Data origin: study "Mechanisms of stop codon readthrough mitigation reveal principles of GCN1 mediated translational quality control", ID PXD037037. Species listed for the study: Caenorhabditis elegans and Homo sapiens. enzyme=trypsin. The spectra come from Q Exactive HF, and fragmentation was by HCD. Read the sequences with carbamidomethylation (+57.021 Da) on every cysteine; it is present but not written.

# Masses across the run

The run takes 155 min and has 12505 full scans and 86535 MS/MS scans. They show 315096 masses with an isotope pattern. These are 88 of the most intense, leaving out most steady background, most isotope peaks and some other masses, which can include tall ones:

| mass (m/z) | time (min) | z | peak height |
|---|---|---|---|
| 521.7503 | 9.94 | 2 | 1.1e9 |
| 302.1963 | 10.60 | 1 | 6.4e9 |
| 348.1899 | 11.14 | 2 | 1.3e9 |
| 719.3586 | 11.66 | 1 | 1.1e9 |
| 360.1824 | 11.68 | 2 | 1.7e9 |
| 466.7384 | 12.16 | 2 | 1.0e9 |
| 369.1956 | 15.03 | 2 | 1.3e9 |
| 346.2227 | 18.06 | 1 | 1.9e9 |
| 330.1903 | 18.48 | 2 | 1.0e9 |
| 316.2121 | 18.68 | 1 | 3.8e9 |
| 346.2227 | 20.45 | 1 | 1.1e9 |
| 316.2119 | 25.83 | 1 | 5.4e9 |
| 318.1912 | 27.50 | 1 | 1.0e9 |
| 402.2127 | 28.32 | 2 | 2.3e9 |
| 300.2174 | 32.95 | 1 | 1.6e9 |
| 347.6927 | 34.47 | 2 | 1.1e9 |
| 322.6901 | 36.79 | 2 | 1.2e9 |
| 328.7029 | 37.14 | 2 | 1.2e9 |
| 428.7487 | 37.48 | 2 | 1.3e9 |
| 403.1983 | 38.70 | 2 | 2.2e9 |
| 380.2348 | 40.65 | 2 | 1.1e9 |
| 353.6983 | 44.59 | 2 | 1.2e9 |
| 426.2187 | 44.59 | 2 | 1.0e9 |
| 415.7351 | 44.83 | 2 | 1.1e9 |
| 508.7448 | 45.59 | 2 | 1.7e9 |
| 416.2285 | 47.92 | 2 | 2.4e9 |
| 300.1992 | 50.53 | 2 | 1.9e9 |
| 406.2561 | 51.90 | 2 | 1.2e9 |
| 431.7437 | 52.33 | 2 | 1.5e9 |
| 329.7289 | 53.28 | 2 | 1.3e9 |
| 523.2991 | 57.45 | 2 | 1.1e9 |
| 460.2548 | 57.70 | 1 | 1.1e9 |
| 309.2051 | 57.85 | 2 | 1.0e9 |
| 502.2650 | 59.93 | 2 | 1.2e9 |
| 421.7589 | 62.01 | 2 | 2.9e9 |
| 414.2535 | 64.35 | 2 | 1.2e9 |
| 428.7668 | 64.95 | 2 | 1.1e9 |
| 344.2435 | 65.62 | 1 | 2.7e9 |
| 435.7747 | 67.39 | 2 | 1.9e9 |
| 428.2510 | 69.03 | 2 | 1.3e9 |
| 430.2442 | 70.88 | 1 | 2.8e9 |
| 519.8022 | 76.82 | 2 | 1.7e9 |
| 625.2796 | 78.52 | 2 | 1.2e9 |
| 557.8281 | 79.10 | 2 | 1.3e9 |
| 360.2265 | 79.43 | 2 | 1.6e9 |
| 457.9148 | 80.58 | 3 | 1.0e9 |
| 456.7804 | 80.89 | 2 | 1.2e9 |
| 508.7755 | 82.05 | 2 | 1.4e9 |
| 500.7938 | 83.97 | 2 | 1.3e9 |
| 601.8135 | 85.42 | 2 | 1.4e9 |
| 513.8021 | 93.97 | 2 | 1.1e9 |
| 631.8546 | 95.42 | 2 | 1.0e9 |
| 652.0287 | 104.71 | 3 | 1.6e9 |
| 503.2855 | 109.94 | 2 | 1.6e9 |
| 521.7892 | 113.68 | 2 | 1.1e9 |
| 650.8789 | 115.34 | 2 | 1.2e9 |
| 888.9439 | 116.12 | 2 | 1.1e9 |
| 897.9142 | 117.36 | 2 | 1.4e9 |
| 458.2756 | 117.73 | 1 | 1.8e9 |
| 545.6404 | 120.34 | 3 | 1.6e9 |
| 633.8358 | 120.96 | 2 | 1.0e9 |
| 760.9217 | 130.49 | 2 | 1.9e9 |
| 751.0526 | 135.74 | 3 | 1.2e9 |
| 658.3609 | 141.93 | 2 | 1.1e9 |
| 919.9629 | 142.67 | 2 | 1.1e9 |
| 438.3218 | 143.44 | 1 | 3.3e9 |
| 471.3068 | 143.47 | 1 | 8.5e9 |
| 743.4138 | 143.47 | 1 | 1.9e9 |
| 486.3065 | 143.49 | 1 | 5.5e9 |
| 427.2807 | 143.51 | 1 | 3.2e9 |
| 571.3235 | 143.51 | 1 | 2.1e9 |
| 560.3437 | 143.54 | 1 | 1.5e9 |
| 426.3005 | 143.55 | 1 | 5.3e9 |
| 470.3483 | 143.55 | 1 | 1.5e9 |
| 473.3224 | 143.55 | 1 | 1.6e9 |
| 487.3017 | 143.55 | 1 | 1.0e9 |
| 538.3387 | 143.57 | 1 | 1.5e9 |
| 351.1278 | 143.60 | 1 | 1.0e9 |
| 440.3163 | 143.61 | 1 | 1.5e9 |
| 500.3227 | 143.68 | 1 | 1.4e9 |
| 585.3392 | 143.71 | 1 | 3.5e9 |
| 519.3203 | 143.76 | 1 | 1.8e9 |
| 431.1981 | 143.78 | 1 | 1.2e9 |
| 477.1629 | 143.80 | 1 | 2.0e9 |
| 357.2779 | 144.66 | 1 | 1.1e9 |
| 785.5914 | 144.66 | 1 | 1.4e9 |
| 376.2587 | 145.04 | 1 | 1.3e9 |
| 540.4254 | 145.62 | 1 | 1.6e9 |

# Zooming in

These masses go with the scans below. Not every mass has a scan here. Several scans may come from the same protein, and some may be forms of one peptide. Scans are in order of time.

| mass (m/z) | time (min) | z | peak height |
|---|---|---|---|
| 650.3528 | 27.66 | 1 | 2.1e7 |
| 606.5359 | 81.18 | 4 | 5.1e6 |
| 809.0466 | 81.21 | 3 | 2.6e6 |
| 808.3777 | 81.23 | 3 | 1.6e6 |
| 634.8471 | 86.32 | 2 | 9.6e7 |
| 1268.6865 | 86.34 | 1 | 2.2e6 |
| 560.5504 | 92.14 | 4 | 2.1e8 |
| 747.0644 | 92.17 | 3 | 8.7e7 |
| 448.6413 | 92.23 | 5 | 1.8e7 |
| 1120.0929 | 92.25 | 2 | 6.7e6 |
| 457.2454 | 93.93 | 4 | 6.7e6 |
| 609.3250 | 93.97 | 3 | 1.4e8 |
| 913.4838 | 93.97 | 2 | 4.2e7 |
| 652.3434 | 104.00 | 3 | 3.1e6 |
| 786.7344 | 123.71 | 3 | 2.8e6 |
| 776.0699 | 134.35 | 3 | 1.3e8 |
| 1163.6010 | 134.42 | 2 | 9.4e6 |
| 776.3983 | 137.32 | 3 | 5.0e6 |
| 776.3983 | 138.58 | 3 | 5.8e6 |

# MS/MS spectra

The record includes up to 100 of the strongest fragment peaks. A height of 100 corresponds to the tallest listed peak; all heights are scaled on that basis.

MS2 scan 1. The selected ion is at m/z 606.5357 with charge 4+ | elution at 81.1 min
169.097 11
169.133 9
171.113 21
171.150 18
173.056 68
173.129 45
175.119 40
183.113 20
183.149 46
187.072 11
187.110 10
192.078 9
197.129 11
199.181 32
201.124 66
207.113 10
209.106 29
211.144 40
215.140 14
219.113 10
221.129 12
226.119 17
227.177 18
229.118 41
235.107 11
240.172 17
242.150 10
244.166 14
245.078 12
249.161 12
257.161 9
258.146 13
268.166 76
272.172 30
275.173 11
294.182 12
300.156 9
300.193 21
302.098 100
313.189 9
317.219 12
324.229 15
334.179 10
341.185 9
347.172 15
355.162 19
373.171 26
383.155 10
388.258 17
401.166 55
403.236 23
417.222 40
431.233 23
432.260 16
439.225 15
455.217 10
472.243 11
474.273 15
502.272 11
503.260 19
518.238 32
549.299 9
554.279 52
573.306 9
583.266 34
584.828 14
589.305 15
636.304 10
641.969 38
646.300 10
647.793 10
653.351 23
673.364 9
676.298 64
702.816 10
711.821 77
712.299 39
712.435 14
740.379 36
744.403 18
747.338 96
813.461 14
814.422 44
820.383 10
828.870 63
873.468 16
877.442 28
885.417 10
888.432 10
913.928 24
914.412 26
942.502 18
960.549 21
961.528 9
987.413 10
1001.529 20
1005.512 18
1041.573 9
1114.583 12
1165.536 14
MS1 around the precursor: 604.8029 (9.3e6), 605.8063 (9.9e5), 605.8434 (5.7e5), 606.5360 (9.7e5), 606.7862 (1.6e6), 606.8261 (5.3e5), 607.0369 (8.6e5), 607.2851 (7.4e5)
Sequence: GDEVVPGLYAAGECGAHSVHGANR, confident, 99%
Peak annotations:
int(SV-H2O): 169.10
int(VP-CO): 169.13
int(GL): 171.11
b2: 173.06
y1: 175.12
int(GE): 187.07
int(SV): 187.11
int(VP): 197.13
int(EV-CO): 201.12
int(YA-CO): 207.11
int(AH): 209.11
int(EV): 229.12
int(YA): 235.11
int(DE): 245.08
int(PGL): 268.17
b3: 302.10
int(GLY): 334.18
a4: 373.17
b4-H2O: 383.16
b4: 401.17
y4: 417.22
int(PGLY): 431.23
y8++: 439.23
y10++: 503.26
y5: 554.28
int(PGLYAA): 573.31
y11++: 583.27
b7-H2O: 636.30
y19+++: 641.97
y12++: 647.79
y6: 653.35
y13++: 676.30
y14-H2O++: 702.82
y14++: 711.82
y7: 740.38
y15++: 747.34
y16++: 828.87
y8: 877.44
y17++: 885.42
y18++: 913.93
y10: 1005.51
y11: 1165.54

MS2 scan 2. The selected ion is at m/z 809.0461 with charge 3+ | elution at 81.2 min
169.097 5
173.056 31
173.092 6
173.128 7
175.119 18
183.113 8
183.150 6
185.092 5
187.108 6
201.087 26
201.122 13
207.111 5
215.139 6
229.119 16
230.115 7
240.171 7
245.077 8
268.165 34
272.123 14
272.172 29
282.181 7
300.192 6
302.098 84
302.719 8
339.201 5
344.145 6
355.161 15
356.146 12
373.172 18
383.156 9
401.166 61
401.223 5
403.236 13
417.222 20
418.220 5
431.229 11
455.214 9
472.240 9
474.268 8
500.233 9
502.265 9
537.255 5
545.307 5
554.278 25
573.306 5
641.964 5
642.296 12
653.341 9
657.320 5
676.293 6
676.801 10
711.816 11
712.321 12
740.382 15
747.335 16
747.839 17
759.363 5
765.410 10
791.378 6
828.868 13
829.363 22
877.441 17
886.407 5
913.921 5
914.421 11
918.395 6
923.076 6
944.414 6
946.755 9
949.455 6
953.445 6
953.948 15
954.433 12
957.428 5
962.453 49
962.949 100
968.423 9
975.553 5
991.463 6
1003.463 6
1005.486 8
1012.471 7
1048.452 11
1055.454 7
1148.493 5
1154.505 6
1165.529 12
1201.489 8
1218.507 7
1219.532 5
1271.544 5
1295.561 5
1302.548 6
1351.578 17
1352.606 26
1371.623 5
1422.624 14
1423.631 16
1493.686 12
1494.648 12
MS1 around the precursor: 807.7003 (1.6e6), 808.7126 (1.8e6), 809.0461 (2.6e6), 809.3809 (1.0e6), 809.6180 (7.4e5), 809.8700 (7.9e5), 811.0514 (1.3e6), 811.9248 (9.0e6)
Sequence: GDEVVPGLYAAGECGAHSVHGANR isolated at M+2, confident, 99%
Peak annotations:
b2: 173.06
y1: 175.12
int(PGL): 268.17
b3: 302.10
int(DEV): 344.15
a4: 373.17
b4-H2O: 383.16
b4: 401.17
y4: 417.22
int(PGLY): 431.23
a5: 472.24
b5: 500.23
int(PGLYA): 502.27
y5-NH3: 537.26
y5: 554.28
int(PGLYAA): 573.31
y6: 653.34
y13++: 676.29
y13++ isotope: 676.80
y14++: 711.82
y14++ isotope: 712.32
y7: 740.38
y15++: 747.34
y15++ isotope: 747.84
y16++: 828.87
y16++ isotope: 829.36
y8: 877.44
y18++: 913.92
y18++ isotope: 914.42
y19-H2O++: 953.45
y19-NH3++: 953.95
y19++: 962.45
y19++ isotope: 962.95
y20-NH3++: 1003.46
y10: 1005.49
y11-NH3: 1148.49
y11: 1165.53
y13: 1351.58
y14: 1422.62
y14 isotope: 1423.63
y15: 1493.69

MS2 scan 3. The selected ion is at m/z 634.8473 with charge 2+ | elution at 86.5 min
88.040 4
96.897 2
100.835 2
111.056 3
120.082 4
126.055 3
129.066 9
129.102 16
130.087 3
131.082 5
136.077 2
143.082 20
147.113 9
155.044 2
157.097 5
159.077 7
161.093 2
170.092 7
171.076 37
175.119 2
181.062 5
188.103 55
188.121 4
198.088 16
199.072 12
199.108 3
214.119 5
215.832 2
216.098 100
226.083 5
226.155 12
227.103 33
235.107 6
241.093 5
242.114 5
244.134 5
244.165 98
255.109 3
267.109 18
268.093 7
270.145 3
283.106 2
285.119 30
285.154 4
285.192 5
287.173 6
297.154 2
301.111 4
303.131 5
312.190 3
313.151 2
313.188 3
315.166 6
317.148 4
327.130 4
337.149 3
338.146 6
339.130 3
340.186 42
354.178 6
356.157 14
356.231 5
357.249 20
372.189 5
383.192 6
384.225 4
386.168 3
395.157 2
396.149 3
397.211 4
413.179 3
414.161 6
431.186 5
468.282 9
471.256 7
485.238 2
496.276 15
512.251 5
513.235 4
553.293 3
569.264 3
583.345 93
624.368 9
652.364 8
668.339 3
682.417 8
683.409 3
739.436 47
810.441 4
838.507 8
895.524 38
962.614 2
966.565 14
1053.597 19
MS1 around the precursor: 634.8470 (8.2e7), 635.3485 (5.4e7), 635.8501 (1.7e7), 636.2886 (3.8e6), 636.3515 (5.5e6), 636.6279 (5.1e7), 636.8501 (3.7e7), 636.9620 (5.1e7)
Sequence: NTSAGVGVPELPK, confident, 99%
Peak annotations:
int(AG): 129.07
y1-H2O: 129.10
y1-NH3: 130.09
int(SA-CO): 131.08
y1: 147.11
int(GV): 157.10
int(SA): 159.08
a2: 188.10
b2-H2O: 198.09
b2-NH3: 199.07
int(PE-CO): 199.11
int(GVG): 214.12
b2: 216.10
y2-H2O: 226.16
int(PE): 227.10
y2: 244.17
b3-H2O: 285.12
int(AGVG): 285.15
b3: 303.13
int(GVGV): 313.19
int(SAGV): 315.17
int(TSAG): 317.15
int(PEL): 340.19
b4-H2O: 356.16
y3: 357.25
int(GVPE): 383.19
b5-H2O: 413.18
b5-NH3: 414.16
b5: 431.19
y4-H2O: 468.28
b6-H2O: 512.25
b6-NH3: 513.24
b7-H2O: 569.26
y5: 583.35
b8-H2O: 668.34
y6: 682.42
y7: 739.44
y8: 838.51
y9: 895.52
y10: 966.57
y11: 1053.60

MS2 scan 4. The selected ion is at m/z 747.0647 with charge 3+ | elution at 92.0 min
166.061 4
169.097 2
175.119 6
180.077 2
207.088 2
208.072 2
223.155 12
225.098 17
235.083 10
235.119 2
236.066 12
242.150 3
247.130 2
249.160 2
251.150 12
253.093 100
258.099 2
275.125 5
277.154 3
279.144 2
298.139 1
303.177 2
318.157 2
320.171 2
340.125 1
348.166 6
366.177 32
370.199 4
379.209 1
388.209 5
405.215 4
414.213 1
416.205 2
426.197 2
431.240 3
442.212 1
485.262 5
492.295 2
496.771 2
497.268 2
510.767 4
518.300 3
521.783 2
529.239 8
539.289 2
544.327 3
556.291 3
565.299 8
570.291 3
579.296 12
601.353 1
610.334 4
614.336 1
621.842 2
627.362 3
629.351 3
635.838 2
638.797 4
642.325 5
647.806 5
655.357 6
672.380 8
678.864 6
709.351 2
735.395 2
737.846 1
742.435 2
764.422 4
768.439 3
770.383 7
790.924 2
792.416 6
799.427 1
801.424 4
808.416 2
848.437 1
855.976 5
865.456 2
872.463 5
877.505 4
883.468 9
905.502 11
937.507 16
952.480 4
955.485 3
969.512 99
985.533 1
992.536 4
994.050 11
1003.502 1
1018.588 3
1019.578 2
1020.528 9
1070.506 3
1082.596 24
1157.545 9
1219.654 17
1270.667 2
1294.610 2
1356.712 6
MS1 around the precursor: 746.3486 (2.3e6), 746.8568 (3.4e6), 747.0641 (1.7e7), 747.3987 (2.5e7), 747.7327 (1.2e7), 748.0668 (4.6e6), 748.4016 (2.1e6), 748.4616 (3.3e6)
Sequence: DHIYLQLHHLPAEQLQQR, confident, 99%
Peak annotations:
int(PA): 169.10
y1: 175.12
int(HI-CO): 223.16
a2: 225.10
b2-H2O: 235.08
int(LQ): 242.15
int(HH-CO): 247.13
int(IY-CO): 249.16
int(HI): 251.15
b2: 253.09
int(HH): 275.13
int(IY): 277.15
int(PAE): 298.14
y2: 303.18
b3-H2O: 348.17
b3: 366.18
int(QLH): 379.21
int(LHH): 388.21
int(YLQ): 405.22
y3-NH3: 414.21
int(PAEQ): 426.20
y3: 431.24
y8++: 485.26
int(LQLH): 492.30
b8++: 510.77
int(IYLQ): 518.30
b4: 529.24
b9-H2O++: 570.29
b9++: 579.30
y10++: 610.33
b10++: 635.84
b5: 642.33
y5-NH3: 655.36
y5: 672.38
y11++: 678.86
b6: 770.38
y13-NH3++: 790.92
y13++: 799.43
y6: 801.42
b14++: 848.44
y14++: 855.98
b7-H2O: 865.46
y7: 872.46
b7: 883.47
y15++: 937.51
y8-NH3: 952.48
y8: 969.51
y16-NH3++: 985.53
a8: 992.54
y16++: 994.05
b8-NH3: 1003.50
b8: 1020.53
y9: 1082.60
y10: 1219.65
b10: 1270.67
y11: 1356.71

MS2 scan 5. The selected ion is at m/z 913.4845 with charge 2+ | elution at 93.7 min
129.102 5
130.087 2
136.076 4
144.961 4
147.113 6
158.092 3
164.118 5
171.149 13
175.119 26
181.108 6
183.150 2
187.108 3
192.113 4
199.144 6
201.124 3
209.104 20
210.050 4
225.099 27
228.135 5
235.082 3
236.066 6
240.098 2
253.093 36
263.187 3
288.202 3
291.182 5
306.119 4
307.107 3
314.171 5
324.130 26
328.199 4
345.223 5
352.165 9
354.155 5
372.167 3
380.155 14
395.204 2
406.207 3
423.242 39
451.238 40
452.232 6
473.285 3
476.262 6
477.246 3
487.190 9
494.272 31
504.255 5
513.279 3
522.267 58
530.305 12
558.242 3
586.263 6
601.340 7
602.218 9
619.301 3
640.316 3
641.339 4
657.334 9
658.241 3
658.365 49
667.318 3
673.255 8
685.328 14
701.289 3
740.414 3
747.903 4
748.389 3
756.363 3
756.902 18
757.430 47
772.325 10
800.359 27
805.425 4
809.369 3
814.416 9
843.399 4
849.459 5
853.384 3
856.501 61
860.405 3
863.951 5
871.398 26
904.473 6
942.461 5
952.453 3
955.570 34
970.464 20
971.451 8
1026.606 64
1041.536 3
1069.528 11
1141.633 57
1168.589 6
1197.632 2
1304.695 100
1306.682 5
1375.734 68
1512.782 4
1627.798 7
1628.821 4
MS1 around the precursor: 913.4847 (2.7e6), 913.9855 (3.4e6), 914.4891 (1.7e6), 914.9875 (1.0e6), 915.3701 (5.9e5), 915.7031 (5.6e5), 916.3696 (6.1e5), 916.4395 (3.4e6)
Sequence: VVDHAYDAVVVGAGGAGLR, confident, 99%
Peak annotations:
imm Y: 136.08
y1-NH3: 158.09
a2: 171.15
y1: 175.12
int(HA-CO): 181.11
b2: 199.14
int(HA): 209.10
int(DH-CO): 225.10
int(VGA): 228.14
int(DH): 253.09
y2: 288.20
b3: 314.17
int(DHA): 324.13
y3-NH3: 328.20
y3: 345.22
int(VDH): 352.17
int(HAY): 372.17
y5: 473.29
int(DHAY): 487.19
a5: 494.27
b5-H2O: 504.26
y6-NH3: 513.28
b5: 522.27
y6: 530.31
y7: 601.34
y8-NH3: 641.34
a6: 657.33
y8: 658.37
b6-H2O: 667.32
b6: 685.33
y9-NH3: 740.41
y16-H2O++: 747.90
y16-NH3++: 748.39
y16++: 756.90
y9: 757.43
b7: 800.36
y17++: 814.42
a8: 843.40
b8-H2O: 853.38
y10: 856.50
y18++: 863.95
b8: 871.40
parent-H2O++: 904.47
b9-H2O: 952.45
y11: 955.57
b9: 970.46
y12: 1026.61
a10: 1041.54
b10: 1069.53
y13: 1141.63
b11: 1168.59
y14: 1304.70
y15: 1375.73
y16: 1512.78
y17: 1627.80

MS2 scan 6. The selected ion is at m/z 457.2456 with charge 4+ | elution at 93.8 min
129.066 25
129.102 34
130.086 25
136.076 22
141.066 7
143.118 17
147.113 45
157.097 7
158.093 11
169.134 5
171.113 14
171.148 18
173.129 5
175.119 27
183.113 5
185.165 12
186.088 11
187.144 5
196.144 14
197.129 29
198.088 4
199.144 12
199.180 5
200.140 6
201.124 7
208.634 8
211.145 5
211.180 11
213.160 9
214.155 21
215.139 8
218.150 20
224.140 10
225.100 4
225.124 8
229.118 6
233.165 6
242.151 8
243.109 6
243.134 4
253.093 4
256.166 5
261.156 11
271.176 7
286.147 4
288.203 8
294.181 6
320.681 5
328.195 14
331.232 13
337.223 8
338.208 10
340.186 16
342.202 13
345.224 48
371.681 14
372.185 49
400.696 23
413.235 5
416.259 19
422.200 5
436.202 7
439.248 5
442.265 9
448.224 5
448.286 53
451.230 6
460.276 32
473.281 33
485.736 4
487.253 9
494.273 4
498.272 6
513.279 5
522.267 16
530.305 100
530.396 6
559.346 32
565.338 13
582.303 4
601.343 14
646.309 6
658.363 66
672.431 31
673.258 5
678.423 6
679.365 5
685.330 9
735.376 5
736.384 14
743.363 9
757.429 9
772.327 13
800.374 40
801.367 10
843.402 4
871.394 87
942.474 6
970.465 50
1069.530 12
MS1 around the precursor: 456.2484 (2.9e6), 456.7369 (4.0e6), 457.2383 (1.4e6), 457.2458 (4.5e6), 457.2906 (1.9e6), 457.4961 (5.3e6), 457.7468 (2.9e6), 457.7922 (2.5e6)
Same neutral mass as scan 5, in a different charge state and at about the same time. The peaks in common include that scan's y1, y2, y3, y5, y6, y7, y8 and y9.
Sequence: VVDHAYDAVVVGAGGAGLR, confident, 99%
Peak annotations:
int(GA): 129.07
int(VG-CO): 129.10
imm Y: 136.08
int(AV-CO): 143.12
int(VG): 157.10
y1-NH3: 158.09
int(AV): 171.11
a2: 171.15
y1: 175.12
int(GAG): 186.09
b2: 199.14
y4++: 208.63
int(DH-CO): 225.10
int(AGL): 242.15
int(GAGG): 243.11
int(DH): 253.09
int(VVG): 256.17
y2-NH3: 271.18
y2: 288.20
y3-NH3: 328.20
y3: 345.22
y4: 416.26
b8++: 436.20
b4: 451.23
y5: 473.28
b9++: 485.74
a5: 494.27
y6-NH3: 513.28
b5: 522.27
y6: 530.31
y7: 601.34
y8: 658.36
y15-H2O++: 679.37
b6: 685.33
y9: 757.43
a8: 843.40
b8: 871.39
a9: 942.47
b9: 970.47
b10: 1069.53

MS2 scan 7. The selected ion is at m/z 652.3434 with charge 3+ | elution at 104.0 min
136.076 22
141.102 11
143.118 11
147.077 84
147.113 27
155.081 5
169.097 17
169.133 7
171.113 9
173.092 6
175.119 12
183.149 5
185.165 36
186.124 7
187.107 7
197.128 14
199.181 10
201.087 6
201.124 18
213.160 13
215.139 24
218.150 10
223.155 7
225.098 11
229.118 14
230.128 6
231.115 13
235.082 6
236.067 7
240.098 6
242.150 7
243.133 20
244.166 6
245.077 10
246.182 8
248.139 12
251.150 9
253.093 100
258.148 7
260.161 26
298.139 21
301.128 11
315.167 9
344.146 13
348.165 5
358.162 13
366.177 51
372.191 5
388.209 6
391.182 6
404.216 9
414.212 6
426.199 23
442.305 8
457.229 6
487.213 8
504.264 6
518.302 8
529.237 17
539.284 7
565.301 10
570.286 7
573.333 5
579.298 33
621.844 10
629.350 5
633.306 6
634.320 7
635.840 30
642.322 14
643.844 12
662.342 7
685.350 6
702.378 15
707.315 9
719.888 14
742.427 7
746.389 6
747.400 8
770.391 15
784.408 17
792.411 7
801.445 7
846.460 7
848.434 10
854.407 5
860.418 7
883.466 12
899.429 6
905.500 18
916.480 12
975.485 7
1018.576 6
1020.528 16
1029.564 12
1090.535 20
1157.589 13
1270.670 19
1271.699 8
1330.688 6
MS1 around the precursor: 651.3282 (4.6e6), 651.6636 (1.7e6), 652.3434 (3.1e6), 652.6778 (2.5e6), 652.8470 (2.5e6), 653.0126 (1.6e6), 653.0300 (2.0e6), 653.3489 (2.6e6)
Relative to scan 4, the neutral mass is about 284.16 Da lighter. The peaks in common include scan 4's b5, b6, b7, b8, b9++, b10, b10++ and b14++. Moved by the same mass: that scan's y3 to 147.08 (y1 here), y8 to 685.35 (y6 here).
Sequence: DHIYLQLHHLPAEQLQ, confident, 99%
Peak annotations:
imm Y: 136.08
int(PA-CO): 141.10
y1: 147.08
int(PA): 169.10
int(AE-CO): 173.09
int(AE): 201.09
int(HI-CO): 223.16
a2: 225.10
b2-H2O: 235.08
y2-H2O: 242.15
y2-NH3: 243.13
int(HI): 251.15
b2: 253.09
y2: 260.16
int(PAE): 298.14
b3-H2O: 348.17
b3: 366.18
int(LHH): 388.21
int(HIY): 414.21
int(PAEQ): 426.20
int(IYLQ): 518.30
b4: 529.24
int(PAEQL): 539.28
y5-H2O: 570.29
b9++: 579.30
b10++: 635.84
b5: 642.32
y6: 685.35
b12++: 719.89
b6: 770.39
b13++: 784.41
b14++: 848.43
b7: 883.47
b8: 1020.53
b9: 1157.59
b10: 1270.67

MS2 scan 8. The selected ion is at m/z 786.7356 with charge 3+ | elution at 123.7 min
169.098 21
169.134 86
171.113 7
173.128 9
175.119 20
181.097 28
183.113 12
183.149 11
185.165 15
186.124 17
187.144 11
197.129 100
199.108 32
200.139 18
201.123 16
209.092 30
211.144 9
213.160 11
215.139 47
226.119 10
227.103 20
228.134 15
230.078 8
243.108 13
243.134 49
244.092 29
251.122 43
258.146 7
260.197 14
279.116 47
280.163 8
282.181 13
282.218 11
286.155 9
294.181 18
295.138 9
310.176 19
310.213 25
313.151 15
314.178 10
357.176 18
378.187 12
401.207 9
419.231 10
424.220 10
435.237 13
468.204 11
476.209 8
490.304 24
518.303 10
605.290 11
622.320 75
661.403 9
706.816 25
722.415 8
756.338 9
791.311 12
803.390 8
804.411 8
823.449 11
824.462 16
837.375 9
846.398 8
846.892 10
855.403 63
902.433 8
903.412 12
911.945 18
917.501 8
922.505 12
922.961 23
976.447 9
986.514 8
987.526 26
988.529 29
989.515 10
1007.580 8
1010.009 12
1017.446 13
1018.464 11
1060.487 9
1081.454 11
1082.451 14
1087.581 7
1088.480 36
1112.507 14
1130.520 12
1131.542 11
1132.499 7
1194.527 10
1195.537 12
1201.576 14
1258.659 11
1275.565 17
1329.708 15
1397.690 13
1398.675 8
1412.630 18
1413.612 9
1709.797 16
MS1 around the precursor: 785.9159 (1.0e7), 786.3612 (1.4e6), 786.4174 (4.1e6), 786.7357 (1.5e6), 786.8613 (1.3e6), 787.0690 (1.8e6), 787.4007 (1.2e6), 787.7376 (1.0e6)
Sequence: EPIPVIPTVHYNM[+31.9898]GGVPTNYK, probable, 85%
Peak annotations:
a2: 199.11
b2-H2O: 209.09
b2: 227.10
int(PTN-H2O): 295.14
y2: 310.18
int(IPV): 310.21
int(PTN): 313.15
b4-H2O: 419.23
y3: 424.22
int(PTVH): 435.24
b5-H2O: 518.30
y5-NH3: 605.29
y5: 622.32
y12++: 706.82
y15-H2O++: 846.40
y15-NH3++: 846.89
y15++: 855.40
y16++: 911.95
y18++: 1010.01
y10: 1112.51
y11: 1275.57
y12: 1412.63
y15: 1709.80

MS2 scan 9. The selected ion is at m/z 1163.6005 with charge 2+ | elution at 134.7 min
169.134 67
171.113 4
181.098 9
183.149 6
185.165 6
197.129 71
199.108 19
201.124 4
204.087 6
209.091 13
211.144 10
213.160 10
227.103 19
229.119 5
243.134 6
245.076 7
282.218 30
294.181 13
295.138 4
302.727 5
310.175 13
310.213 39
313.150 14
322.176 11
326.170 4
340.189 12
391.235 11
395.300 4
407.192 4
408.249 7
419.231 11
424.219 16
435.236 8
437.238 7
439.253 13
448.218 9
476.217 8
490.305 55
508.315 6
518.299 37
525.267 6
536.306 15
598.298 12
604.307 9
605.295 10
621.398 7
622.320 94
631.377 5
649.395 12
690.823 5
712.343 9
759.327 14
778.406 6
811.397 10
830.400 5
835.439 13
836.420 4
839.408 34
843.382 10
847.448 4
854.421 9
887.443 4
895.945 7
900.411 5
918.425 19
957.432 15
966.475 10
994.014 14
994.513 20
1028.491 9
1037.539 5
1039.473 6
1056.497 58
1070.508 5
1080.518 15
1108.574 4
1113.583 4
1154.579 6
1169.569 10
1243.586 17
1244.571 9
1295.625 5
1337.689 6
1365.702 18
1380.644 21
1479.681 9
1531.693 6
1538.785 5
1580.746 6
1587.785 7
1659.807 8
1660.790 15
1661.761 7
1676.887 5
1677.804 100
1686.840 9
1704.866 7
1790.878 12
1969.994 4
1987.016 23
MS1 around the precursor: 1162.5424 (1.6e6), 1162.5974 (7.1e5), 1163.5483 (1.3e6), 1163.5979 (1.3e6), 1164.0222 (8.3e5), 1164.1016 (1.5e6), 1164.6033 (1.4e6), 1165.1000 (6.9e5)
Compared with scan 8, the neutral mass is about 32.00 Da lighter. Shared peaks include scan 8's b2, y2, y3 and y5. Moved by the same mass, divided by the ion's charge: scan 8's y10 to 1080.52, y11 to 1243.59, y12 to 1380.64, y12++ to 690.82, y15 to 1677.80.
Sequence: EPIPVIPTVHYNMGGVPTNYK, confident, 99%
Peak annotations:
int(PV-CO): 169.13
int(PI-CO): 183.15
int(VI-CO): 185.17
int(PV): 197.13
a2: 199.11
int(TV): 201.12
b2-H2O: 209.09
int(PI): 211.14
int(VI): 213.16
b2: 227.10
int(PTN-H2O): 295.14
y2: 310.18
int(IPV): 310.21
int(PTN): 313.15
b3-H2O: 322.18
b3: 340.19
y3-NH3: 407.19
b4-H2O: 419.23
y3: 424.22
int(PTVH): 435.24
b4: 437.24
int(PTNY): 476.22
a5: 508.32
b5-H2O: 518.30
y4: 525.27
b5: 536.31
int(PTVHY): 598.30
y5-H2O: 604.31
y5-NH3: 605.30
a6: 621.40
y5: 622.32
b6-H2O: 631.38
b6: 649.40
y12++: 690.82
int(PTVHYN): 712.34
y7: 778.41
y15-H2O++: 830.40
y8: 835.44
y15++: 839.41
y16-NH3++: 887.44
y16++: 895.95
y9: 966.48
y18++: 994.01
y18++ isotope: 994.51
y10: 1080.52
parent-H2O++: 1154.58
y11: 1243.59
y12: 1380.64
y13: 1479.68
y14: 1580.75
b15-H2O: 1587.79
y15-H2O: 1659.81
y15-NH3: 1660.79
a16: 1676.89
y15: 1677.80
b16-H2O: 1686.84
b16: 1704.87
y16: 1790.88
y18-NH3: 1969.99
y18: 1987.02

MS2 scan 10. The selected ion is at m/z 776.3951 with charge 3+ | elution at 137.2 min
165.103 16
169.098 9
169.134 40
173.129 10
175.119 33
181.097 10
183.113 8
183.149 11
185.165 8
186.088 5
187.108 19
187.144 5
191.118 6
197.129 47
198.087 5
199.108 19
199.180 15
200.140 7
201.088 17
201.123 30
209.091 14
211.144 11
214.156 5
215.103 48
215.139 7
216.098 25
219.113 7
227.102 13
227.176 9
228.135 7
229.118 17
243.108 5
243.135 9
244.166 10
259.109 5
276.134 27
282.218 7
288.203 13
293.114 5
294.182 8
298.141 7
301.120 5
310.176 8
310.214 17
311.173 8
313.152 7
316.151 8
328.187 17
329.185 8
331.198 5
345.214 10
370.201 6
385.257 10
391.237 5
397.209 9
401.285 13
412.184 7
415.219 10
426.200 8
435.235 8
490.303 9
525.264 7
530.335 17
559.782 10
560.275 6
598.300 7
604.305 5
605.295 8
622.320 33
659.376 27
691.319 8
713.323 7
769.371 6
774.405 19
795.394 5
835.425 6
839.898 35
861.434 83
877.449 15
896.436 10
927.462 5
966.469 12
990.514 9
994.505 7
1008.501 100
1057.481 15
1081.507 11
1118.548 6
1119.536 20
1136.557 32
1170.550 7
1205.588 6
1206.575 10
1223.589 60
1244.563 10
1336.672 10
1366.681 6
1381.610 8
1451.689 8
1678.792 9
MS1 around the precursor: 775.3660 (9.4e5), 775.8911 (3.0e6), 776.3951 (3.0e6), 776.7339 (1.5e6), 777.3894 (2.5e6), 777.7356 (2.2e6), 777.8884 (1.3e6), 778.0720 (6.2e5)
Compared with scan 9, this peptide measures about 0.98 Da heavier. Shared peaks include that scan's b2, y2, y4, y5, y8 and y9. Moved by the same mass, divided by the ion's charge: scan 9's y10 to 1081.51, y11 to 1244.56, y12 to 1381.61, y12++ to 691.32, y15 to 1678.79.
Sequence: EPIPVIPTVHYN[+0.9840]MGGVPTNYK, confident, 99%
Peak annotations:
a2: 199.11
b2-H2O: 209.09
b2: 227.10
y2: 310.18
y4: 525.26
y5-H2O: 604.31
y5-NH3: 605.30
y5: 622.32
y12++: 691.32
b15-NH3++: 795.39
y8: 835.43
y15++: 839.90
y16++: 896.44
y9: 966.47
y18++: 994.51
y10: 1081.51
y11: 1244.56
y12: 1381.61
y15: 1678.79

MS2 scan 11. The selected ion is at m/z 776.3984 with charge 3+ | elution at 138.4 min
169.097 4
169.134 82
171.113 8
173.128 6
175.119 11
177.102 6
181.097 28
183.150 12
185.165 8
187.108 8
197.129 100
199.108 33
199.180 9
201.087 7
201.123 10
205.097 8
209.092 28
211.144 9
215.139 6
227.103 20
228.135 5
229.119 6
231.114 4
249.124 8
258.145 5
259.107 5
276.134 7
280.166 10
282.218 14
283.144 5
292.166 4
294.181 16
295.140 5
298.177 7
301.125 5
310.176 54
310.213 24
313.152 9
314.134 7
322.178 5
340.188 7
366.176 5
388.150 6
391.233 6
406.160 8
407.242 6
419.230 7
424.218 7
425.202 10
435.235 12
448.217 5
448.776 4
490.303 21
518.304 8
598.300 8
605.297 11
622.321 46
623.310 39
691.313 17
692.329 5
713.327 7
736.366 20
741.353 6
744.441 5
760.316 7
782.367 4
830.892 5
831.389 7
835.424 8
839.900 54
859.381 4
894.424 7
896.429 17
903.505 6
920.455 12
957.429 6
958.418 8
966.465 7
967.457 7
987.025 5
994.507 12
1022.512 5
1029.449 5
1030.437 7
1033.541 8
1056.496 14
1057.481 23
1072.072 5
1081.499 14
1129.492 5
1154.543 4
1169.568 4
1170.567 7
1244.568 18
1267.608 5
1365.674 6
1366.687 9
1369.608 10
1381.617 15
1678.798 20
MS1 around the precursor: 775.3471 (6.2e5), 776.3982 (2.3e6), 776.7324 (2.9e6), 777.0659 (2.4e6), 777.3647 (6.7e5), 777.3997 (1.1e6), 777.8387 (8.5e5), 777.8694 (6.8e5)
Same precursor as scan 10. The peaks in common include that scan's y10, y11, y12, y12++, y15, y15++, y16++ and y18++.
Sequence: EPIPVIPTVHYN[+0.9840]MGGVPTNYK, likely, 65%; or EPIPVIPTVHYNMGGVPTN[+0.9840]YK, unlikely, 30%
The site of the modification is ambiguous.
Peak annotations (first sequence):
a2: 199.11
b2-H2O: 209.09
b2: 227.10
int(PTV-H2O): 280.17
y2-H2O: 292.17
int(PTN-H2O): 295.14
int(PTV): 298.18
y2: 310.18
int(IPV): 310.21
int(PTN): 313.15
b3-H2O: 322.18
b3: 340.19
b4-H2O: 419.23
y3: 424.22
int(PTVH): 435.24
b5-H2O: 518.30
int(PTVHY): 598.30
y5-NH3: 605.30
y5: 622.32
y12++: 691.31
int(PTVHYN[+0.9840]): 713.33
y14-H2O++: 782.37
y15-H2O++: 830.89
y15-NH3++: 831.39
y8: 835.42
y15++: 839.90
y16++: 896.43
y9: 966.47
y18++: 994.51
y10: 1081.50
y11: 1244.57
y12: 1381.62
y15: 1678.80

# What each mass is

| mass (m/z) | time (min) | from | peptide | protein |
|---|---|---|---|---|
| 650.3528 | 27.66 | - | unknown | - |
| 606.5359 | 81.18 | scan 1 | GDEVVPGLYAAGECGAHSVHGANR | sdha-1 |
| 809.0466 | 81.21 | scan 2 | GDEVVPGLYAAGECGAHSVHGANR isolated at M+2 | sdha-1 |
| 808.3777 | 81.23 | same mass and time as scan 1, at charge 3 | GDEVVPGLYAAGECGAHSVHGANR | sdha-1 |
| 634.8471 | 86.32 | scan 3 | NTSAGVGVPELPK | sdha-1 |
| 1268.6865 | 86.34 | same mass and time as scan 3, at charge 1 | NTSAGVGVPELPK | sdha-1 |
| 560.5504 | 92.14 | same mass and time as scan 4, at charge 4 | DHIYLQLHHLPAEQLQQR | sdha-1 |
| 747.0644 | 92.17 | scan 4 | DHIYLQLHHLPAEQLQQR | sdha-1 |
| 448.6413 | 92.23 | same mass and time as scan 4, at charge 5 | DHIYLQLHHLPAEQLQQR | sdha-1 |
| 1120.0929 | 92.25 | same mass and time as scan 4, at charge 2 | DHIYLQLHHLPAEQLQQR | sdha-1 |
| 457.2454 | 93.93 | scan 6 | VVDHAYDAVVVGAGGAGLR | sdha-1 |
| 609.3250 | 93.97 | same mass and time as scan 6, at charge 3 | VVDHAYDAVVVGAGGAGLR | sdha-1 |
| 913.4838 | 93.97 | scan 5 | VVDHAYDAVVVGAGGAGLR | sdha-1 |
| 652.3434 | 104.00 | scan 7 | DHIYLQLHHLPAEQLQ | sdha-1 |
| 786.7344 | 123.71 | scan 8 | EPIPVIPTVHYNM[+31.9898]GGVPTNYK | sdha-1 |
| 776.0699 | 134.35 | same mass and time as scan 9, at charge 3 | EPIPVIPTVHYNMGGVPTNYK | sdha-1 |
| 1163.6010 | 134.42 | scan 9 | EPIPVIPTVHYNMGGVPTNYK | sdha-1 |
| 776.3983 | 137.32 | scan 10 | EPIPVIPTVHYN[+0.9840]MGGVPTNYK | sdha-1 |
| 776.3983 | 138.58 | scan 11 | EPIPVIPTVHYN[+0.9840]MGGVPTNYK (site uncertain) | sdha-1 |

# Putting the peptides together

- Scans 1, 2, 3, 4, 5, 6, 7, 8, 9, 10 and 11: 6 peptides of Succinate dehydrogenase [ubiquinone] flavoprotein subunit, mitochondrial (sdha-1, Q09508). These scans cover residues 38-56, 343-360, 379-399, 410-433 and 456-468 of its 646 residues.